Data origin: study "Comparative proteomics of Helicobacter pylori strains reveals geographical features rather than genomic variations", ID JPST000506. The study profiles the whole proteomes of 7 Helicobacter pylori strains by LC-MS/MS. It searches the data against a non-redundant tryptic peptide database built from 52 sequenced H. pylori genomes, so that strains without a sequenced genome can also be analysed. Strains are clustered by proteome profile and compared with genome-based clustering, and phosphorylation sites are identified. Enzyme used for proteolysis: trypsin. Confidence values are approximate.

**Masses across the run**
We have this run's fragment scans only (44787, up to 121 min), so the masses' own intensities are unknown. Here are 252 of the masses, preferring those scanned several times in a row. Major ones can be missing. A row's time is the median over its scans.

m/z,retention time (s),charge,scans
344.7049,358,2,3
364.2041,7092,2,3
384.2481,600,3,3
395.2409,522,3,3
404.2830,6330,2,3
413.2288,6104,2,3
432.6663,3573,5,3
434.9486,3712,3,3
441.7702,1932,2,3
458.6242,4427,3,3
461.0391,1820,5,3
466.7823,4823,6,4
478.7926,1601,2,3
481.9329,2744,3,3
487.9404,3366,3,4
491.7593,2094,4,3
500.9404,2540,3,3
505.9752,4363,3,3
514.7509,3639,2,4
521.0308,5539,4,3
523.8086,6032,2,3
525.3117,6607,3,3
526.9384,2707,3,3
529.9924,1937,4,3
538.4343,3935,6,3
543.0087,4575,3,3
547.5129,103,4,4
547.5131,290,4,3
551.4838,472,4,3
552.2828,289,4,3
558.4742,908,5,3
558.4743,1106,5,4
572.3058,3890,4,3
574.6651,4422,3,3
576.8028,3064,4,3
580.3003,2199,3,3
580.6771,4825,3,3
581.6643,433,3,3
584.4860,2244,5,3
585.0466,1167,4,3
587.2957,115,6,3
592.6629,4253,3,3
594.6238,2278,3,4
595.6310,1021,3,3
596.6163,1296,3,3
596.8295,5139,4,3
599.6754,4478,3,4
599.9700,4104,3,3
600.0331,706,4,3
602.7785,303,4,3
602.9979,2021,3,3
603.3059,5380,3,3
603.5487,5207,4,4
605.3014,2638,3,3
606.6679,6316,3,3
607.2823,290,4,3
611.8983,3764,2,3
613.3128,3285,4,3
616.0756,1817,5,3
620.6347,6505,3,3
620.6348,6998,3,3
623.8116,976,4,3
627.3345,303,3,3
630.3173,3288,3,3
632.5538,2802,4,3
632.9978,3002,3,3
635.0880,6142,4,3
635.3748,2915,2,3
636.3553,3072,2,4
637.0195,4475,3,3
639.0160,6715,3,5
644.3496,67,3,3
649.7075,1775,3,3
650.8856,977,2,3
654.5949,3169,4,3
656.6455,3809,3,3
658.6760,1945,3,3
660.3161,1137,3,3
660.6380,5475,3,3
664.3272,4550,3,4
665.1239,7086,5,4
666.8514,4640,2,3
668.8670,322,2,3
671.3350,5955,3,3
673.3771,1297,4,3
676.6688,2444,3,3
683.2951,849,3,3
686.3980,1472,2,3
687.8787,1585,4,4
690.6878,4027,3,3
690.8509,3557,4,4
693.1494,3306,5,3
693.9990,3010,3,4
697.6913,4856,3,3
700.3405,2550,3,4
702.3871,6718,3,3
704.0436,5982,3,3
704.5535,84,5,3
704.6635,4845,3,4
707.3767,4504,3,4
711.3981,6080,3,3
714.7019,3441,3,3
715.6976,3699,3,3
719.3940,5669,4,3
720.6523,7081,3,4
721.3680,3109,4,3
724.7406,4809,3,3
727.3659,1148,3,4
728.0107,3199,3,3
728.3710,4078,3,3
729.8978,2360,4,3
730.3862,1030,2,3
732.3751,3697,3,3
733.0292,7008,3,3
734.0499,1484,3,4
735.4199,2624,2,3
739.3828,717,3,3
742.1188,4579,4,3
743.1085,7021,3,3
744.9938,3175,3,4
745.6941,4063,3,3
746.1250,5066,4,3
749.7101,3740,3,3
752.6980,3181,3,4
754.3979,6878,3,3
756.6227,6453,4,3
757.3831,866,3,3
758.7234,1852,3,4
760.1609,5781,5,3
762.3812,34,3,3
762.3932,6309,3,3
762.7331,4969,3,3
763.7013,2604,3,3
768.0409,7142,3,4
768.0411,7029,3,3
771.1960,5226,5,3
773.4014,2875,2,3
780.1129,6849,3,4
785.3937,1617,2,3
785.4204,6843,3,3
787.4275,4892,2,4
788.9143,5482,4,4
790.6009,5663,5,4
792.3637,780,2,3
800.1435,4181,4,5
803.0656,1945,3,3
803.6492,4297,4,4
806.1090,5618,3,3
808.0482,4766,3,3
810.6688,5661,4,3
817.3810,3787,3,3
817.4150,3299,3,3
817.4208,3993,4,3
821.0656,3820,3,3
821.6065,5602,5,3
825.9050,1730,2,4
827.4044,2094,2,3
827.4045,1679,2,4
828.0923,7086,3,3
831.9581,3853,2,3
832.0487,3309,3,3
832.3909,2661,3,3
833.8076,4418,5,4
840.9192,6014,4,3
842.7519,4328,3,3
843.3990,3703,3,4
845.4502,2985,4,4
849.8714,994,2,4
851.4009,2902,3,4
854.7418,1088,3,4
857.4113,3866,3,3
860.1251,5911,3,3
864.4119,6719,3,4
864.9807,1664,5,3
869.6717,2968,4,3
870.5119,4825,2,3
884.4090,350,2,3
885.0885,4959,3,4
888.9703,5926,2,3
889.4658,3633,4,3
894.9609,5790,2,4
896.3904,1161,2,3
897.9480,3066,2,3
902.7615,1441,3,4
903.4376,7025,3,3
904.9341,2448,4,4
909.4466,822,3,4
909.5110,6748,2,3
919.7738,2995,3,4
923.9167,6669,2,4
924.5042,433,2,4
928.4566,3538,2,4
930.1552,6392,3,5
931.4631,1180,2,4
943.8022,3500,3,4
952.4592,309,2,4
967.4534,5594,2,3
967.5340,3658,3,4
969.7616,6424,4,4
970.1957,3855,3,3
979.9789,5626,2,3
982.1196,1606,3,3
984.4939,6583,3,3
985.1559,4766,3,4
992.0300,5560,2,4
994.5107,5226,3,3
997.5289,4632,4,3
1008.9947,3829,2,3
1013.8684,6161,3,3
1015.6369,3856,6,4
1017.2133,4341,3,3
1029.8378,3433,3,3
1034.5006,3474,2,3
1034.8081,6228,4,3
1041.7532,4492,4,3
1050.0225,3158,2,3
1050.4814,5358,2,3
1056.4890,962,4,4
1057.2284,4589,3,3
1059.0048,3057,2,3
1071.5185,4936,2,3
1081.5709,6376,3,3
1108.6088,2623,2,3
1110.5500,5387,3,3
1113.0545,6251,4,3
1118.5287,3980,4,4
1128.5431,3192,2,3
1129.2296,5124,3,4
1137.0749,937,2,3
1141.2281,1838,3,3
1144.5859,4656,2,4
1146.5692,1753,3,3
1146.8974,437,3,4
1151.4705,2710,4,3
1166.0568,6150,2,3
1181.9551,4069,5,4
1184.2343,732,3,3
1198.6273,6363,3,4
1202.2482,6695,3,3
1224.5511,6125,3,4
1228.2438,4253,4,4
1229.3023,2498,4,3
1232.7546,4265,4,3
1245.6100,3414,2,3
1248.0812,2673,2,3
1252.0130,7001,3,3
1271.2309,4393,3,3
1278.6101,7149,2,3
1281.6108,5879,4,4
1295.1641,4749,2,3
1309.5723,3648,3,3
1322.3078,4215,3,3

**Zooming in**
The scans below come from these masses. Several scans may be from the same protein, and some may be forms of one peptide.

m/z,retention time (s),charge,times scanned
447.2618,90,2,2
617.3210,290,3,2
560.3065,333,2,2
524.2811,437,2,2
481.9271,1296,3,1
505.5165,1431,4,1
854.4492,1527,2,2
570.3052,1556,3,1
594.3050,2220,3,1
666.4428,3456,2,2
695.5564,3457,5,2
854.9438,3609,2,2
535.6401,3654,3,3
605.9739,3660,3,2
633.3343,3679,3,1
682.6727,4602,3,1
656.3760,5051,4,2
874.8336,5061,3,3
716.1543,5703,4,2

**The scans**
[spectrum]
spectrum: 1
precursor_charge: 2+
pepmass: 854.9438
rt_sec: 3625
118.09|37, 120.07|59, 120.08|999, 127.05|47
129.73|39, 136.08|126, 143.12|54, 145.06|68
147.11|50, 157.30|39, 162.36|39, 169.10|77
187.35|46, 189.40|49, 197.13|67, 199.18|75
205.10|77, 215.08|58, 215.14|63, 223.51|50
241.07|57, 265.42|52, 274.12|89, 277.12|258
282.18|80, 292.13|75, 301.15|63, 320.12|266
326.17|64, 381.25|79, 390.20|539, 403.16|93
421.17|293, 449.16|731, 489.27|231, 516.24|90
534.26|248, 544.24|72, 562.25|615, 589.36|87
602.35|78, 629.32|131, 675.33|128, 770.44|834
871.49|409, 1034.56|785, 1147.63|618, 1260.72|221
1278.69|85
Peptide call: N(+0.98)GFEIIYTPALVNEK
ID confidence: very strong, 98%
Source protein: Serine--tRNA ligase (serS, P56458)
Assignments:
* 147.11 = y1
* 390.20 = y3
* 489.27 = y4
* 602.35 = y5
* 770.44 = y7
* 871.49 = y8
* 1034.56 = y9
* 1147.63 = y10
* 1260.72 = y11
* 320.12 = b3
* 449.16 = b4
* 562.25 = b5
* 675.33 = b6
* 544.24 = b5-H2O
* 145.06 = a2
* 292.13 = a3
* 421.17 = a4
* 534.26 = a5
* 169.10 = int. PA
* 205.10 = int. GF
* 277.12 = int. FE
* 282.18 = int. PAL
* 381.25 = int. PALV
* 120.08 = Imm-F
* 136.08 = Imm-Y

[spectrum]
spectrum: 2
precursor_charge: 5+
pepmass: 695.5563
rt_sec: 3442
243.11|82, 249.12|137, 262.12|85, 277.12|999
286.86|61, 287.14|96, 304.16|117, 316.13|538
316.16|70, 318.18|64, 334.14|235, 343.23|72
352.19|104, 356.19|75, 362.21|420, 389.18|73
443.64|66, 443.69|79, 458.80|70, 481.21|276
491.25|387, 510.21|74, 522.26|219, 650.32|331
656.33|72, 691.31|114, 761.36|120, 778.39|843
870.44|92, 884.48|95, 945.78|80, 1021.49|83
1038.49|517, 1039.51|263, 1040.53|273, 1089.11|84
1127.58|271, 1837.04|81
Peptide call: RYENQILNIHHSFLPAFIGANPYQQAFER
ID confidence: weak, 60%
Source protein: Formyltetrahydrofolate deformylase (purU, A0ABD6QYX5), if the peptide is right
Assignments:
* 304.16 = y2
* 522.26 = y4
* 650.32 = y5
* 778.39 = y6
* 1038.49 = y8
* 691.31 = b5
* 287.14 = y2-NH3
* 761.36 = y6-NH3
* 1021.49 = y8-NH3
* 1127.58 = b9-NH3
* 243.11 = int. GAN
* 316.16 = int. PAF
* 318.18 = int. FIG
* 356.19 = int. NQI
* 389.18 = int. PYQ
* 1039.51 = y8 isotope
* 1040.53 = y8 2nd isotope

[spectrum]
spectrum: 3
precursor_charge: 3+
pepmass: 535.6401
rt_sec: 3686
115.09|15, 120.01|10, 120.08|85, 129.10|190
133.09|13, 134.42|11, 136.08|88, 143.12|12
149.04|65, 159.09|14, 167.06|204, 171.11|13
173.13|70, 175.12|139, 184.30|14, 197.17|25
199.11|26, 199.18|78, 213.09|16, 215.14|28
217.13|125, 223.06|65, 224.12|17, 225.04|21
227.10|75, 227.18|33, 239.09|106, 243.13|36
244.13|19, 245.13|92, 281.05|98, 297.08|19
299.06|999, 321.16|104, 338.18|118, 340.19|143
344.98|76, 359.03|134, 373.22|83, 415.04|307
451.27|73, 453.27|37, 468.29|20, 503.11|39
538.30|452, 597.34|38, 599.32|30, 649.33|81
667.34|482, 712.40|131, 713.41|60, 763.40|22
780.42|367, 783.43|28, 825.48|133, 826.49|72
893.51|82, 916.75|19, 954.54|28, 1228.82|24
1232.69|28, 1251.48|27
Peptide call: PFKPELLLESIYR
ID confidence: very strong, 99%
Source protein: AAA family ATPase (BB432_03255, A0AAX0RID3)
Assignments:
* 175.12 = y1
* 338.18 = y2
* 451.27 = y3
* 538.30 = y4
* 667.34 = y5
* 780.42 = y6
* 893.51 = y7
* 1232.69 = y10
* 245.13 = b2
* 373.22 = b3
* 599.32 = b5
* 712.40 = b6
* 825.48 = b7
* 321.16 = y2-NH3
* 649.33 = y5-H2O
* 763.40 = y6-NH3
* 217.13 = a2
* 199.11 = int. PE-CO
* 199.18 = int. LL-CO
* 215.14 = int. EL-CO
* 227.10 = int. PE
* 227.18 = int. LL
* 243.13 = int. EL
* 340.19 = int. PEL
* 453.27 = int. PELL
* 468.29 = int. KPEL
* 120.08 = Imm-F
* 136.08 = Imm-Y
* 713.41 = b6 isotope
* 826.49 = b7 isotope

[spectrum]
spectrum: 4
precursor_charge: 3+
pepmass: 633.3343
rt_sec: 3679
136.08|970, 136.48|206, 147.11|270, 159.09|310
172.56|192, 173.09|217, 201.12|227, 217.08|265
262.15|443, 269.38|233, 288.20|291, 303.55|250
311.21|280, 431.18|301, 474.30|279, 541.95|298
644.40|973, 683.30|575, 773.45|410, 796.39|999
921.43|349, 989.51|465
Peptide call: HDTSLELLESEGISVLR
ID confidence: strong, 90%
Source protein: a variant or close relative of Hydroxyethylthiazole kinase (thiM, A0AAE7P7E4)
Assignments:
* 288.20 = y2
* 474.30 = y4
* 644.40 = y6
* 773.45 = y7
* 989.51 = y9
* 683.30 = b6
* 796.39 = b7
* 201.12 = int. SL
* 217.08 = int. DT

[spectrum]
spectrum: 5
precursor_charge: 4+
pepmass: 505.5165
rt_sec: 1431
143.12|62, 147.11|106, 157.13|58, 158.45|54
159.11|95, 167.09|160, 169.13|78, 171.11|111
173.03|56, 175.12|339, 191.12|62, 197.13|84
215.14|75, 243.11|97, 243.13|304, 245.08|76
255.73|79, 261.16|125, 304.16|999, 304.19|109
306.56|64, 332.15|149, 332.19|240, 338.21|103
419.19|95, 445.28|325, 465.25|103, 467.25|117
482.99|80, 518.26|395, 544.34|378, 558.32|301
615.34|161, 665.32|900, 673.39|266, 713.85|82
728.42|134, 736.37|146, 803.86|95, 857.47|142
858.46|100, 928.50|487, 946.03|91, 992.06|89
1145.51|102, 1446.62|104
Peptide call: (+57.02)-HHLIGLEAINQAFVDER
ID confidence: weak, 55%
Other possibilities: HH(+57.02)LIGLEAINQAFVDER - very weak, 10%; H(+57.02)HLIGLEAINQAFVDER - very weak, 10%
The peaks do not settle the modification site.
Source protein: Enolase (eno, P48285), if the peptide is right
Assignments (best match):
* 175.12 = y1
* 304.16 = y2
* 419.19 = y3
* 518.26 = y4
* 665.32 = y5
* 736.37 = y6
* 332.15 = b2
* 558.32 = b4
* 615.34 = b5
* 728.42 = b6
* 857.47 = b7
* 928.50 = b8
* 858.46 = b15++
* 167.09 = a1
* 143.12 = int. IG-CO
* 171.11 = int. IG
* 215.14 = int. LE-CO
* 243.11 = int. NQ
* 243.13 = int. LE
* 245.08 = int. DE

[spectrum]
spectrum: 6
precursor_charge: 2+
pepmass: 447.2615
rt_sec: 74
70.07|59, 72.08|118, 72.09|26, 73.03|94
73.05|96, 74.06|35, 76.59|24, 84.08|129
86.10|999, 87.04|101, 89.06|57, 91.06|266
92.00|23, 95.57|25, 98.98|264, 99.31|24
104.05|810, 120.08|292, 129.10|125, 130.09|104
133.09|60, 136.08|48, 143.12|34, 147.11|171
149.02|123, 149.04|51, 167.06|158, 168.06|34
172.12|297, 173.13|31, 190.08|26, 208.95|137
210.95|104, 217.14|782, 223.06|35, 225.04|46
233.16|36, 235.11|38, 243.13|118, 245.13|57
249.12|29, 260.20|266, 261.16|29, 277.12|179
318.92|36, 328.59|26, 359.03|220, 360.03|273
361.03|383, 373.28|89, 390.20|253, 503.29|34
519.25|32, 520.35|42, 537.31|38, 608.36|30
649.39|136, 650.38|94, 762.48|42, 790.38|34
Peptide call: MLEFILK
ID confidence: strong, 95%
Source protein: Formyltetrahydrofolate deformylase (purU, A0ABD6QYX5)
Assignments:
* 147.11 = y1
* 260.20 = y2
* 373.28 = y3
* 520.35 = y4
* 649.39 = y5
* 762.48 = y6
* 245.13 = b2
* 129.10 = y1-H2O
* 130.09 = y1-NH3
* 217.14 = a2
* 233.16 = int. FI-CO
* 243.13 = int. LE
* 249.12 = int. EF-CO
* 261.16 = int. FI
* 277.12 = int. EF
* 390.20 = int. LEF
* 503.29 = int. LEFI
* 84.08 = Imm-K-NH3
* 86.10 = Imm-L/I
* 104.05 = Imm-M
* 120.08 = Imm-F

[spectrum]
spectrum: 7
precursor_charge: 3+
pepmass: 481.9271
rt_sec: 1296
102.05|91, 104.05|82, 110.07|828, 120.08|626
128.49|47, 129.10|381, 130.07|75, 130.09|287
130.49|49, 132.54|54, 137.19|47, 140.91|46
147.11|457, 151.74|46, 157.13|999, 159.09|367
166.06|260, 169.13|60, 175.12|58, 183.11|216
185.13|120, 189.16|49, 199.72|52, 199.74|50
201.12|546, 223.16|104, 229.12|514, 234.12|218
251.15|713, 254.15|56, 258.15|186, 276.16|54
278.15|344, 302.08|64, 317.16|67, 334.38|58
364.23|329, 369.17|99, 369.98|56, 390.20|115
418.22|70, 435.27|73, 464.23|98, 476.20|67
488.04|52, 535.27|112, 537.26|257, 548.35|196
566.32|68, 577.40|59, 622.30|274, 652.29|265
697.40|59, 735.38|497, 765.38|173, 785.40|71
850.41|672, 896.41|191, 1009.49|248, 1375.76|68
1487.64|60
Peptide call: ALIHLMLDFNEK
ID confidence: very strong, 99%
Source protein: Serine--tRNA ligase (serS, P56458)
Assignments:
* 147.11 = y1
* 276.16 = y2
* 390.20 = y3
* 537.26 = y4
* 652.29 = y5
* 765.38 = y6
* 896.41 = y7
* 1009.49 = y8
* 185.13 = b2
* 435.27 = b4
* 548.35 = b5
* 129.10 = y1-H2O
* 130.09 = y1-NH3
* 258.15 = y2-H2O
* 130.07 = y2-NH3++
* 157.13 = a2
* 223.16 = int. IH-CO
* 251.15 = int. IH
* 364.23 = int. LIH
* 102.05 = Imm-E
* 104.05 = Imm-M
* 110.07 = Imm-H
* 120.08 = Imm-F
Likely interfering peptide: LDLSAWMK/2 at m/z 482.25, with b2 229.12, y2 278.15, y3 464.23, y4 535.27, y5 622.30, y6 735.38, y7 850.41

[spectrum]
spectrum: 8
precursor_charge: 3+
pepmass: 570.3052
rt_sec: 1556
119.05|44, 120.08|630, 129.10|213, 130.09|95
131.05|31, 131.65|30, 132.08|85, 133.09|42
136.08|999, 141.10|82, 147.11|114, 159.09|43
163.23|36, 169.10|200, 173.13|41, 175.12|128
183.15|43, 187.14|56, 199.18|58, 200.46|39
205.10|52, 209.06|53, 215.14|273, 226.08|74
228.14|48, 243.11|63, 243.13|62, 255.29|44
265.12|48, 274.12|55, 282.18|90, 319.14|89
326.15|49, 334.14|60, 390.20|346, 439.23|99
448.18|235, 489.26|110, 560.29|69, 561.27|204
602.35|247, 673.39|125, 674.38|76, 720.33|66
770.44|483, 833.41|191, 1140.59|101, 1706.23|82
Peptide call: NGFEIIYTPALVNEK picked at isotope +1
ID confidence: very strong, 99%
Source protein: Serine--tRNA ligase (serS, P56458)
Assignments:
* 147.11 = y1
* 390.20 = y3
* 489.26 = y4
* 602.35 = y5
* 673.39 = y6
* 770.44 = y7
* 319.14 = b3
* 448.18 = b4
* 561.27 = b5
* 129.10 = y1-H2O
* 130.09 = y1-NH3
* 141.10 = int. PA-CO
* 169.10 = int. PA
* 205.10 = int. GF
* 215.14 = int. EI-CO
* 243.13 = int. EI
* 265.12 = int. YT
* 282.18 = int. PAL
* 334.14 = int. GFE
* 120.08 = Imm-F
* 136.08 = Imm-Y
* 674.38 = y6 isotope

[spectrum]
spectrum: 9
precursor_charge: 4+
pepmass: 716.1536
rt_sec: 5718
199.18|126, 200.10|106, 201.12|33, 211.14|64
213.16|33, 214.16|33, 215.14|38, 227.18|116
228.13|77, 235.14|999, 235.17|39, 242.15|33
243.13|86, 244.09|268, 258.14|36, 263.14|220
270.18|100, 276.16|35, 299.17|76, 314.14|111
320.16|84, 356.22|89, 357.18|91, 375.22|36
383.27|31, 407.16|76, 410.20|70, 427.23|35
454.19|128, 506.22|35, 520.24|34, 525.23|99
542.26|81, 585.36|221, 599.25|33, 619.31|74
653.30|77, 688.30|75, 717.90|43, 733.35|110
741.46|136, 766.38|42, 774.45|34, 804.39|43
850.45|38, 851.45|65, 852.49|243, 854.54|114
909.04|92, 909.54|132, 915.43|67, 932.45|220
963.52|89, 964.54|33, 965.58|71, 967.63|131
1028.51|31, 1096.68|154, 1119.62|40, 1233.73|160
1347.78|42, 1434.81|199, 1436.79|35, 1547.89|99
Peptide call: VYGGELNAQILGVISNHEILRPLVEK
ID confidence: very strong, 99%
Source protein: Formyltetrahydrofolate deformylase (purU, A0ABD6QYX5)
Assignments:
* 276.16 = y2
* 375.22 = y3
* 585.36 = y5
* 741.46 = y6
* 854.54 = y7
* 967.63 = y8
* 1096.68 = y9
* 1233.73 = y10
* 1347.78 = y11
* 1434.81 = y12
* 717.90 = y12++
* 1547.89 = y13
* 774.45 = y13++
* 852.49 = y15++
* 909.04 = y16++
* 965.58 = y17++
* 263.14 = b2
* 320.16 = b3
* 506.22 = b5
* 619.31 = b6
* 733.35 = b7
* 804.39 = b8
* 932.45 = b9
* 258.14 = y2-H2O
* 915.43 = b9-NH3
* 1028.51 = b10-NH3
* 235.14 = a2
* 199.18 = int. IL-CO
* 200.10 = int. AQ
* 201.12 = int. IS
* 211.14 = int. PL
* 213.16 = int. VI
* 214.16 = int. QI-CO
* 215.14 = int. EL-CO
* 227.18 = int. IL
* 228.13 = int. LN
* 242.15 = int. QI
* 243.13 = int. EL
* 244.09 = int. GGE
* 270.18 = int. LGV
* 299.17 = int. LNA
* 314.14 = int. NAQ
* 356.22 = int. EIL
* 357.18 = int. ELN
* 383.27 = int. ILGV
* 407.16 = int. YGGE
* 427.23 = int. LNAQ
* 909.54 = y16++ isotope

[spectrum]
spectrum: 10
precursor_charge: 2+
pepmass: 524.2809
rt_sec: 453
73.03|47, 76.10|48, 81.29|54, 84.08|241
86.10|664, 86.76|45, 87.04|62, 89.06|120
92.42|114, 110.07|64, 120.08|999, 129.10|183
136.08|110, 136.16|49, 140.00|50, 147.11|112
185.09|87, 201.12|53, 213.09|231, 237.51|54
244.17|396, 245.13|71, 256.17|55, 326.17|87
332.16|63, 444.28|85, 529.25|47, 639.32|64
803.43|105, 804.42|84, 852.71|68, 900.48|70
Peptide call: FPDLMSLPK
ID confidence: very strong, 99%
Source protein: Porphobilinogen deaminase (hemC, P56140)
Assignments:
* 147.11 = y1
* 244.17 = y2
* 444.28 = y4
* 803.43 = y7
* 900.48 = y8
* 245.13 = b2
* 129.10 = y1-H2O
* 332.16 = a3
* 185.09 = int. PD-CO
* 201.12 = int. SL
* 213.09 = int. PD
* 326.17 = int. PDL
* 84.08 = Imm-K-NH3
* 86.10 = Imm-L/I
* 120.08 = Imm-F
* 804.42 = y7 isotope

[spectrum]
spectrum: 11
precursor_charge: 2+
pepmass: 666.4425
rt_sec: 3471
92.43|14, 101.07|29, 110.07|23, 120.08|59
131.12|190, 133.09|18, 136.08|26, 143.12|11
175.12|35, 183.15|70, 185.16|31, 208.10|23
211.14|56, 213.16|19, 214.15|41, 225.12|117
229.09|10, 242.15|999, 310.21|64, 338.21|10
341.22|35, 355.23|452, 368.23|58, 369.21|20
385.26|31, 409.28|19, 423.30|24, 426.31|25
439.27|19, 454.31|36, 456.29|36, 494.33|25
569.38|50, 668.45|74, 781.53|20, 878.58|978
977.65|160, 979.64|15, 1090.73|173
Peptide call: LQIVPIVIAPLR
ID confidence: very strong, 99%
Source protein: AAA family ATPase (BB432_03255, A0AAX0RID3)
Assignments:
* 175.12 = y1
* 385.26 = y3
* 456.29 = y4
* 569.38 = y5
* 668.45 = y6
* 781.53 = y7
* 878.58 = y8
* 977.65 = y9
* 1090.73 = y10
* 242.15 = b2
* 355.23 = b3
* 454.31 = b4
* 368.23 = y3-NH3
* 439.27 = y4-NH3
* 225.12 = b2-NH3
* 338.21 = b3-NH3
* 214.15 = a2
* 426.31 = a4
* 183.15 = int. PI-CO
* 185.16 = int. IV-CO
* 211.14 = int. PI
* 213.16 = int. IV
* 310.21 = int. IVP
* 341.22 = int. QIV
* 409.28 = int. VPIV
* 423.30 = int. IVPI
* 494.33 = int. PIVIA
* 101.07 = Imm-Q

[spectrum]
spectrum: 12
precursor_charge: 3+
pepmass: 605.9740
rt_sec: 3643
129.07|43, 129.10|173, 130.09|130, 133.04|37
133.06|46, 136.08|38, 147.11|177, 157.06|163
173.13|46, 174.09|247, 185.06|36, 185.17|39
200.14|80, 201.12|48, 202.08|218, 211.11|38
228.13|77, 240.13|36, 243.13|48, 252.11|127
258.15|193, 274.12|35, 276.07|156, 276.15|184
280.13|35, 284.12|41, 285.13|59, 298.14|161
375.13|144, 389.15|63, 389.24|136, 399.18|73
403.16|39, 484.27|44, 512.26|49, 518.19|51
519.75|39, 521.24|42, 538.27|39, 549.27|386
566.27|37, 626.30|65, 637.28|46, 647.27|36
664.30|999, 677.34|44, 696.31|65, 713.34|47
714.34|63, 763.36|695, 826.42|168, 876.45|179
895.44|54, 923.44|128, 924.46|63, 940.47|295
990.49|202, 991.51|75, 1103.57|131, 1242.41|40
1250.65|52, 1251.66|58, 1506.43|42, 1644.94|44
Peptide call: NSLNHFLNLVDC(+57.02)LEK
ID confidence: very strong, 99%
Source protein: Recombination protein RecR (recR, P56214)
Assignments:
* 147.11 = y1
* 276.15 = y2
* 389.24 = y3
* 549.27 = y4
* 664.30 = y5
* 763.36 = y6
* 876.45 = y7
* 990.49 = y8
* 1103.57 = y9
* 1250.65 = y10
* 202.08 = b2
* 566.27 = b5
* 713.34 = b6
* 826.42 = b7
* 940.47 = b8
* 714.34 = b12++
* 129.10 = y1-H2O
* 130.09 = y1-NH3
* 258.15 = y2-H2O
* 647.27 = y5-NH3
* 185.06 = b2-NH3
* 298.14 = b3-NH3
* 696.31 = b6-NH3
* 923.44 = b8-NH3
* 174.09 = a2
* 538.27 = a5
* 173.13 = int. SL-CO
* 200.14 = int. LN-CO
* 201.12 = int. SL
* 228.13 = int. LN
* 243.13 = int. LE
* 252.11 = int. NH
* 274.12 = int. C(+57.02)L
* 276.07 = int. DC(+57.02)
* 285.13 = int. HF
* 375.13 = int. VDC(+57.02)
* 389.15 = int. DC(+57.02)L
* 399.18 = int. NHF
* 403.16 = int. C(+57.02)LE
* 512.26 = int. LNHF
* 518.19 = int. DC(+57.02)LE
* 133.04 = Imm-C(cam)
* 924.46 = b8-NH3 isotope
* 991.51 = y8 isotope
* 1251.66 = y10 isotope

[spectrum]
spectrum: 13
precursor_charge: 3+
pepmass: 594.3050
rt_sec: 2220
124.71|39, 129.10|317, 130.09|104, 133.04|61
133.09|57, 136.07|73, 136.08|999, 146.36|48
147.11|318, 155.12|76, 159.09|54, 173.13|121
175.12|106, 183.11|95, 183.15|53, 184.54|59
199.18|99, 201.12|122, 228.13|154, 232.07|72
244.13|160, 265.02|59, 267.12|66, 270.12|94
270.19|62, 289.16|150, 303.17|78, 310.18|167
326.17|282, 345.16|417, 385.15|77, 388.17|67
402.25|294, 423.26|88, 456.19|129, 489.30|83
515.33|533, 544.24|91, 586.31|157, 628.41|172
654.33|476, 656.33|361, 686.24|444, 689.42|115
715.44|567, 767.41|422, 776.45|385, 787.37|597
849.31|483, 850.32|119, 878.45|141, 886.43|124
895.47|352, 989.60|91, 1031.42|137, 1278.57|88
Peptide call: KDPLDSMVQLC(+57.02)ALYK
ID confidence: very strong, 99%
Source protein: Hydroxyethylthiazole kinase (thiM, A0AAE7P7E4)
Assignments:
* 147.11 = y1
* 310.18 = y2
* 423.26 = y3
* 654.33 = y5
* 767.41 = y6
* 895.47 = y7
* 244.13 = b2
* 656.33 = b6
* 787.37 = b7
* 886.43 = b8
* 129.10 = y1-H2O
* 130.09 = y1-NH3
* 878.45 = y7-NH3
* 326.17 = int. DPL
* 345.16 = int. LC(+57.02)A
* 544.24 = int. PLDSM
* 133.04 = Imm-C(cam)
* 136.08 = Imm-Y

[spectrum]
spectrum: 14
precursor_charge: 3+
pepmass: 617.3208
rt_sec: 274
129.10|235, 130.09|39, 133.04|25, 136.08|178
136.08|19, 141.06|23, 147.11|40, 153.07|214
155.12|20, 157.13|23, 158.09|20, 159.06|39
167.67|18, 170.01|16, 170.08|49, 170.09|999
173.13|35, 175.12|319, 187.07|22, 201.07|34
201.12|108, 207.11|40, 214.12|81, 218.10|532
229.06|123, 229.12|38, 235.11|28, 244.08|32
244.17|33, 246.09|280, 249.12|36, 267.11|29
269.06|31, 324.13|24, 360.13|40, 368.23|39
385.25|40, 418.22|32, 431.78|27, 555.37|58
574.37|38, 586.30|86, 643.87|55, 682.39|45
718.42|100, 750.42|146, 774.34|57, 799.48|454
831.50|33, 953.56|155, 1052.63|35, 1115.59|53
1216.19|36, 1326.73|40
Peptide call: unknown

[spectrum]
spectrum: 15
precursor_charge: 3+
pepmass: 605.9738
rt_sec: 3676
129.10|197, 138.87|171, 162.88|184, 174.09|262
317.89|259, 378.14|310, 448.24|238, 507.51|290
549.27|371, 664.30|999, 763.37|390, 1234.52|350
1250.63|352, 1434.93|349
The same precursor as scan 12. The peaks in common include that scan's y4, y5, y6 and y10.
Peptide call: NSLNHFLNLVDC(+57.02)LEK
ID confidence: strong, 90%
Source protein: Recombination protein RecR (recR, P56214)
Assignments:
* 549.27 = y4
* 664.30 = y5
* 763.37 = y6
* 1250.63 = y10
* 129.10 = y1-H2O
* 174.09 = a2

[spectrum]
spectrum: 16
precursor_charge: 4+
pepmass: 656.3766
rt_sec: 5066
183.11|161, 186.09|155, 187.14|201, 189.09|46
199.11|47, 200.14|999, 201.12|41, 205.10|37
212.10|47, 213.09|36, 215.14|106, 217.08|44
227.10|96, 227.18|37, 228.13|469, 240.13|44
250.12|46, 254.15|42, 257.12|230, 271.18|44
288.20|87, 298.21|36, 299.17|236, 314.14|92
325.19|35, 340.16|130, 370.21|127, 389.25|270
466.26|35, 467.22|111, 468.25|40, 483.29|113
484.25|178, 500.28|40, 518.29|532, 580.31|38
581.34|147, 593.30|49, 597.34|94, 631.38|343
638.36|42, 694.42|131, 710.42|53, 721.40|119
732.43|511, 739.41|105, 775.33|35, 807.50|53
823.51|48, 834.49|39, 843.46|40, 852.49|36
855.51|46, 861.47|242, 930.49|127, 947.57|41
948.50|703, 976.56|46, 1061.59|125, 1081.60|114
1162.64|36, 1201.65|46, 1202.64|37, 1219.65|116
Peptide call: NIANAILIKPNQIGTISETLETIR
ID confidence: very strong, 99%
Source protein: a variant or close relative of Enolase (eno, P48285)
Assignments:
* 288.20 = y2
* 389.25 = y3
* 518.29 = y4
* 631.38 = y5
* 732.43 = y6
* 861.47 = y7
* 948.50 = y8
* 1061.59 = y9
* 1162.64 = y10
* 1219.65 = y11
* 638.36 = y17+++
* 228.13 = b2
* 299.17 = b3
* 484.25 = b5
* 597.34 = b6
* 710.42 = b7
* 823.51 = b8
* 500.28 = y4-H2O
* 843.46 = y7-H2O
* 930.49 = y8-H2O
* 1201.65 = y11-H2O
* 1202.64 = y11-NH3
* 467.22 = b5-NH3
* 580.31 = b6-NH3
* 200.14 = a2
* 271.18 = a3
* 183.11 = int. IS-H2O
* 186.09 = int. AN
* 187.14 = int. TI-CO
* 189.09 = int. SE-CO
* 201.12 = int. IS
* 212.10 = int. PN
* 215.14 = int. TI
* 217.08 = int. SE
* 227.18 = int. IL
* 257.12 = int. ANA
* 298.21 = int. AIL
* 340.16 = int. PNQ
* 370.21 = int. IANA
* 468.25 = int. KPNQ

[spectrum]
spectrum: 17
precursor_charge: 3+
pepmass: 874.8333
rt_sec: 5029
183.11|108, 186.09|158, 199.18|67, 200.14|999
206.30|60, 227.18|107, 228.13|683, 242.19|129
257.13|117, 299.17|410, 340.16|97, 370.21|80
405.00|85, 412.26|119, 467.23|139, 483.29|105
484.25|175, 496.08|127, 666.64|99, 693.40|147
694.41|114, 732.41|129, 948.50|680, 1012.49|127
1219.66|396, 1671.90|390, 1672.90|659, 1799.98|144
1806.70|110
Same neutral mass as scan 16, in a different charge state. Shared peaks include that scan's b2, b3, b5, y6, y8 and y11.
Peptide call: NIANAILIKPNQIGTISETLETIR
ID confidence: strong, 90%
Source protein: a variant or close relative of Enolase (eno, P48285)
Assignments:
* 732.41 = y6
* 948.50 = y8
* 1219.66 = y11
* 1671.90 = y15
* 1799.98 = y16
* 228.13 = b2
* 299.17 = b3
* 484.25 = b5
* 467.23 = b5-NH3
* 693.40 = b7-NH3
* 200.14 = a2
* 186.09 = int. AN
* 199.18 = int. IL-CO
* 227.18 = int. IL
* 242.19 = int. IK
* 257.13 = int. ANA
* 340.16 = int. PNQ
* 370.21 = int. IANA
* 412.26 = int. NAIL
* 1672.90 = y15 isotope

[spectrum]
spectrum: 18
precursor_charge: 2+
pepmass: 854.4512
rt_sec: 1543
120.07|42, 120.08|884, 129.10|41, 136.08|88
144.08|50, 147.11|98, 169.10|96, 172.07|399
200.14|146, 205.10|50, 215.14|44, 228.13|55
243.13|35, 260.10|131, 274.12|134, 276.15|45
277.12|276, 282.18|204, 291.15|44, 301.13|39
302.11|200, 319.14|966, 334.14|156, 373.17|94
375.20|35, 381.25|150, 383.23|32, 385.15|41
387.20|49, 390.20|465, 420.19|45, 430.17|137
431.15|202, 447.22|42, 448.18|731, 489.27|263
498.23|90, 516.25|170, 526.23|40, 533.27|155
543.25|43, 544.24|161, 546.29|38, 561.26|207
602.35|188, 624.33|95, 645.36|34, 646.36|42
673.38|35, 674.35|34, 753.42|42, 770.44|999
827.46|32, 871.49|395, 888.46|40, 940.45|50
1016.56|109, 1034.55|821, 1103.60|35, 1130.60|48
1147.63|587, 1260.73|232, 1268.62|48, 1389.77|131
Against scan 1, the neutral mass is about 0.99 Da lighter. The peaks in common include scan 1's y3, y4, y5, y7, y8, y9, y10 and y11. Moved by the same mass: that scan's b3 to 319.14, b4 to 448.18, b5 to 561.26, b6 to 674.35.
Peptide call: NGFEIIYTPALVNEK
ID confidence: very strong, 99%
Source protein: Serine--tRNA ligase (serS, P56458)
Assignments:
* 147.11 = y1
* 276.15 = y2
* 390.20 = y3
* 489.27 = y4
* 602.35 = y5
* 673.38 = y6
* 770.44 = y7
* 871.49 = y8
* 1034.55 = y9
* 1147.63 = y10
* 1260.73 = y11
* 1389.77 = y12
* 172.07 = b2
* 319.14 = b3
* 448.18 = b4
* 561.26 = b5
* 674.35 = b6
* 129.10 = y1-H2O
* 373.17 = y3-NH3
* 753.42 = y7-NH3
* 1130.60 = y10-NH3
* 301.13 = b3-H2O
* 302.11 = b3-NH3
* 430.17 = b4-H2O
* 431.15 = b4-NH3
* 543.25 = b5-H2O
* 544.24 = b5-NH3
* 144.08 = a2
* 291.15 = a3
* 420.19 = a4
* 533.27 = a5
* 646.36 = a6
* 169.10 = int. PA
* 205.10 = int. GF
* 215.14 = int. EI-CO
* 243.13 = int. EI
* 277.12 = int. FE
* 282.18 = int. PAL
* 334.14 = int. GFE
* 381.25 = int. PALV
* 383.23 = int. TPAL
* 447.22 = int. GFEI
* 624.33 = int. PALVNE
* 120.08 = Imm-F
* 136.08 = Imm-Y

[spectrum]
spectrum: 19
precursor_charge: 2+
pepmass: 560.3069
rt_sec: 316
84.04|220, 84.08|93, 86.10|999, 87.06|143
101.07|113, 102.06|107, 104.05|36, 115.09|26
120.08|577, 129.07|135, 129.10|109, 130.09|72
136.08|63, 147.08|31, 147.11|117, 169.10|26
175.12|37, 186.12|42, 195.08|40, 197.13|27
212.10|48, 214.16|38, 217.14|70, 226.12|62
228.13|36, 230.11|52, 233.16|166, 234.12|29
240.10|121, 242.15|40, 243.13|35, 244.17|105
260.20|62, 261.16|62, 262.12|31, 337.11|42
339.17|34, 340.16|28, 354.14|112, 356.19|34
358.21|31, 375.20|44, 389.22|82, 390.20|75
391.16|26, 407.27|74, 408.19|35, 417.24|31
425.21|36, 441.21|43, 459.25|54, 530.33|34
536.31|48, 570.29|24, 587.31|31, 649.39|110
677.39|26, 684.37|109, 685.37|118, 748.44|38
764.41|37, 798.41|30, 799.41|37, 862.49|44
Peptide call: EQNVLEFLK
ID confidence: very strong, 99%
Source protein: Type II restriction endonuclease (HGK51_07520, A0ABD7CEL3)
Assignments:
* 147.11 = y1
* 260.20 = y2
* 407.27 = y3
* 536.31 = y4
* 649.39 = y5
* 129.10 = y1-H2O
* 130.09 = y1-NH3
* 240.10 = b2-H2O
* 354.14 = b3-H2O
* 102.06 = a1
* 230.11 = a2
* 233.16 = int. FL-CO
* 243.13 = int. LE
* 261.16 = int. FL
* 390.20 = int. LEF
* 84.04 = Imm-E-H2O
* 84.08 = Imm-K-NH3
* 86.10 = Imm-L/I
* 87.06 = Imm-N
* 101.07 = Imm-Q
* 120.08 = Imm-F

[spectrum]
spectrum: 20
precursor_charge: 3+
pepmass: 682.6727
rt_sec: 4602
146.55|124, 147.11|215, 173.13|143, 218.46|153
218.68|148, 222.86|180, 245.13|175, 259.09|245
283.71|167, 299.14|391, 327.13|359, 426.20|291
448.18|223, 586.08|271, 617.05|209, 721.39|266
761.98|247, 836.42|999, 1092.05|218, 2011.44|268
Peptide call: YYVLNSIEEVDFNALEK
ID confidence: strong, 90%
Source protein: Recombination protein RecR (recR, P56214)
Assignments:
* 147.11 = y1
* 721.39 = y6
* 836.42 = y7
* 327.13 = b2
* 426.20 = b3
* 299.14 = a2
* 259.09 = int. EE
* 448.18 = int. DFNA

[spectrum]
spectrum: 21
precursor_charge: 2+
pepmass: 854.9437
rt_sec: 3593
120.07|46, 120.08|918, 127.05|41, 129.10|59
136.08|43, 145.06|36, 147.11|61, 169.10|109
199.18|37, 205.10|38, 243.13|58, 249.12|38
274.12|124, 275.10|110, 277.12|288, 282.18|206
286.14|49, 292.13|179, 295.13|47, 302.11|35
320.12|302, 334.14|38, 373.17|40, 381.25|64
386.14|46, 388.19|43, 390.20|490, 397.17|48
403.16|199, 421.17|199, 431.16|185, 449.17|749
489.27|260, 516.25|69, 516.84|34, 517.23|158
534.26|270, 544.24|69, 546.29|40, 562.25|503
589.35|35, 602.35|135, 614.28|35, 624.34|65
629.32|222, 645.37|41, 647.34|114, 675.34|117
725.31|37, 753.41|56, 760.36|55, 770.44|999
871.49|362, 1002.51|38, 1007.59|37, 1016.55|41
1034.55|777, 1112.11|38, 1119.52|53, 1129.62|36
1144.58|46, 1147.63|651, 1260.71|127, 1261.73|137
Same precursor as scan 1. The peaks in common include scan 1's y3, y4, y5, y7, y8, y9, y10 and y11.
Peptide call: N(+0.98)GFEIIYTPALVNEK
ID confidence: very strong, 99%
Source protein: Serine--tRNA ligase (serS, P56458)
Assignments:
* 147.11 = y1
* 390.20 = y3
* 489.27 = y4
* 602.35 = y5
* 770.44 = y7
* 871.49 = y8
* 1034.55 = y9
* 1147.63 = y10
* 1260.71 = y11
* 320.12 = b3
* 449.17 = b4
* 562.25 = b5
* 675.34 = b6
* 129.10 = y1-H2O
* 373.17 = y3-NH3
* 753.41 = y7-NH3
* 1016.55 = y9-H2O
* 1129.62 = y10-H2O
* 302.11 = b3-H2O
* 431.16 = b4-H2O
* 544.24 = b5-H2O
* 145.06 = a2
* 292.13 = a3
* 421.17 = a4
* 534.26 = a5
* 647.34 = a6
* 169.10 = int. PA
* 205.10 = int. GF
* 243.13 = int. EI
* 249.12 = int. FE-CO
* 277.12 = int. FE
* 282.18 = int. PAL
* 334.14 = int. GFE
* 381.25 = int. PALV
* 624.34 = int. PALVNE
* 120.08 = Imm-F
* 136.08 = Imm-Y
* 1261.73 = y11 isotope

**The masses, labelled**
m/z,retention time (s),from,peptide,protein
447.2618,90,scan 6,MLEFILK,purU
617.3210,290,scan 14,not assigned,-
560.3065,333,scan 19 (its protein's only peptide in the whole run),EQNVLEFLK,Type II restriction endonuclease (A0ABD7CEL3) (rests on one peptide)
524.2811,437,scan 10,FPDLMSLPK,hemC
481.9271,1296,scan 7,ALIHLMLDFNEK,serS
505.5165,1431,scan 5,(+57.02)-HHLIGLEAINQAFVDER (uncertain),"eno, if the peptide is right"
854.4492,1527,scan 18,NGFEIIYTPALVNEK,serS
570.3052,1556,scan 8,NGFEIIYTPALVNEK picked at isotope +1,serS
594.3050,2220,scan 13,KDPLDSMVQLC(+57.02)ALYK,thiM
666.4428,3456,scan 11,LQIVPIVIAPLR,AAA family ATPase (A0AAX0RID3)
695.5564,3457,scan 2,RYENQILNIHHSFLPAFIGANPYQQAFER (uncertain),"purU, if the peptide is right"
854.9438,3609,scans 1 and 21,N(+0.98)GFEIIYTPALVNEK,serS
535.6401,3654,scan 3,PFKPELLLESIYR,AAA family ATPase (A0AAX0RID3)
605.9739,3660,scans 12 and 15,NSLNHFLNLVDC(+57.02)LEK,recR
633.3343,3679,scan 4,HDTSLELLESEGISVLR,a variant or close relative of thiM
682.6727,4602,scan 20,YYVLNSIEEVDFNALEK,recR
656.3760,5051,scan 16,NIANAILIKPNQIGTISETLETIR,a variant or close relative of eno
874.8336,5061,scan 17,NIANAILIKPNQIGTISETLETIR,a variant or close relative of eno
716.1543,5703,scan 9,VYGGELNAQILGVISNHEILRPLVEK,purU

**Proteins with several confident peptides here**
- Scans 1, 7, 8, 18 and 21: 2 peptides of Serine--tRNA ligase (serS, P56458). These scans cover residues 177-203 of its 415 residues.
- Scans 3 and 11: 2 peptides of AAA family ATPase (BB432_03255, A0AAX0RID3). These scans cover residues 99-111 and 297-308 of its 381 residues.
- Scans 4 and 13: 2 peptides of Hydroxyethylthiazole kinase (thiM, A0AAE7P7E4) or of its close relatives.
- Scans 6 and 9: 2 peptides of Formyltetrahydrofolate deformylase (purU, A0ABD6QYX5). These scans cover residues 1-7 and 114-139 of its 293 residues. Scan 2 may belong here too.
- Scans 12, 15 and 20: 2 peptides of Recombination protein RecR (recR, P56214). These scans cover residues 6-20 and 108-124 of its 193 residues.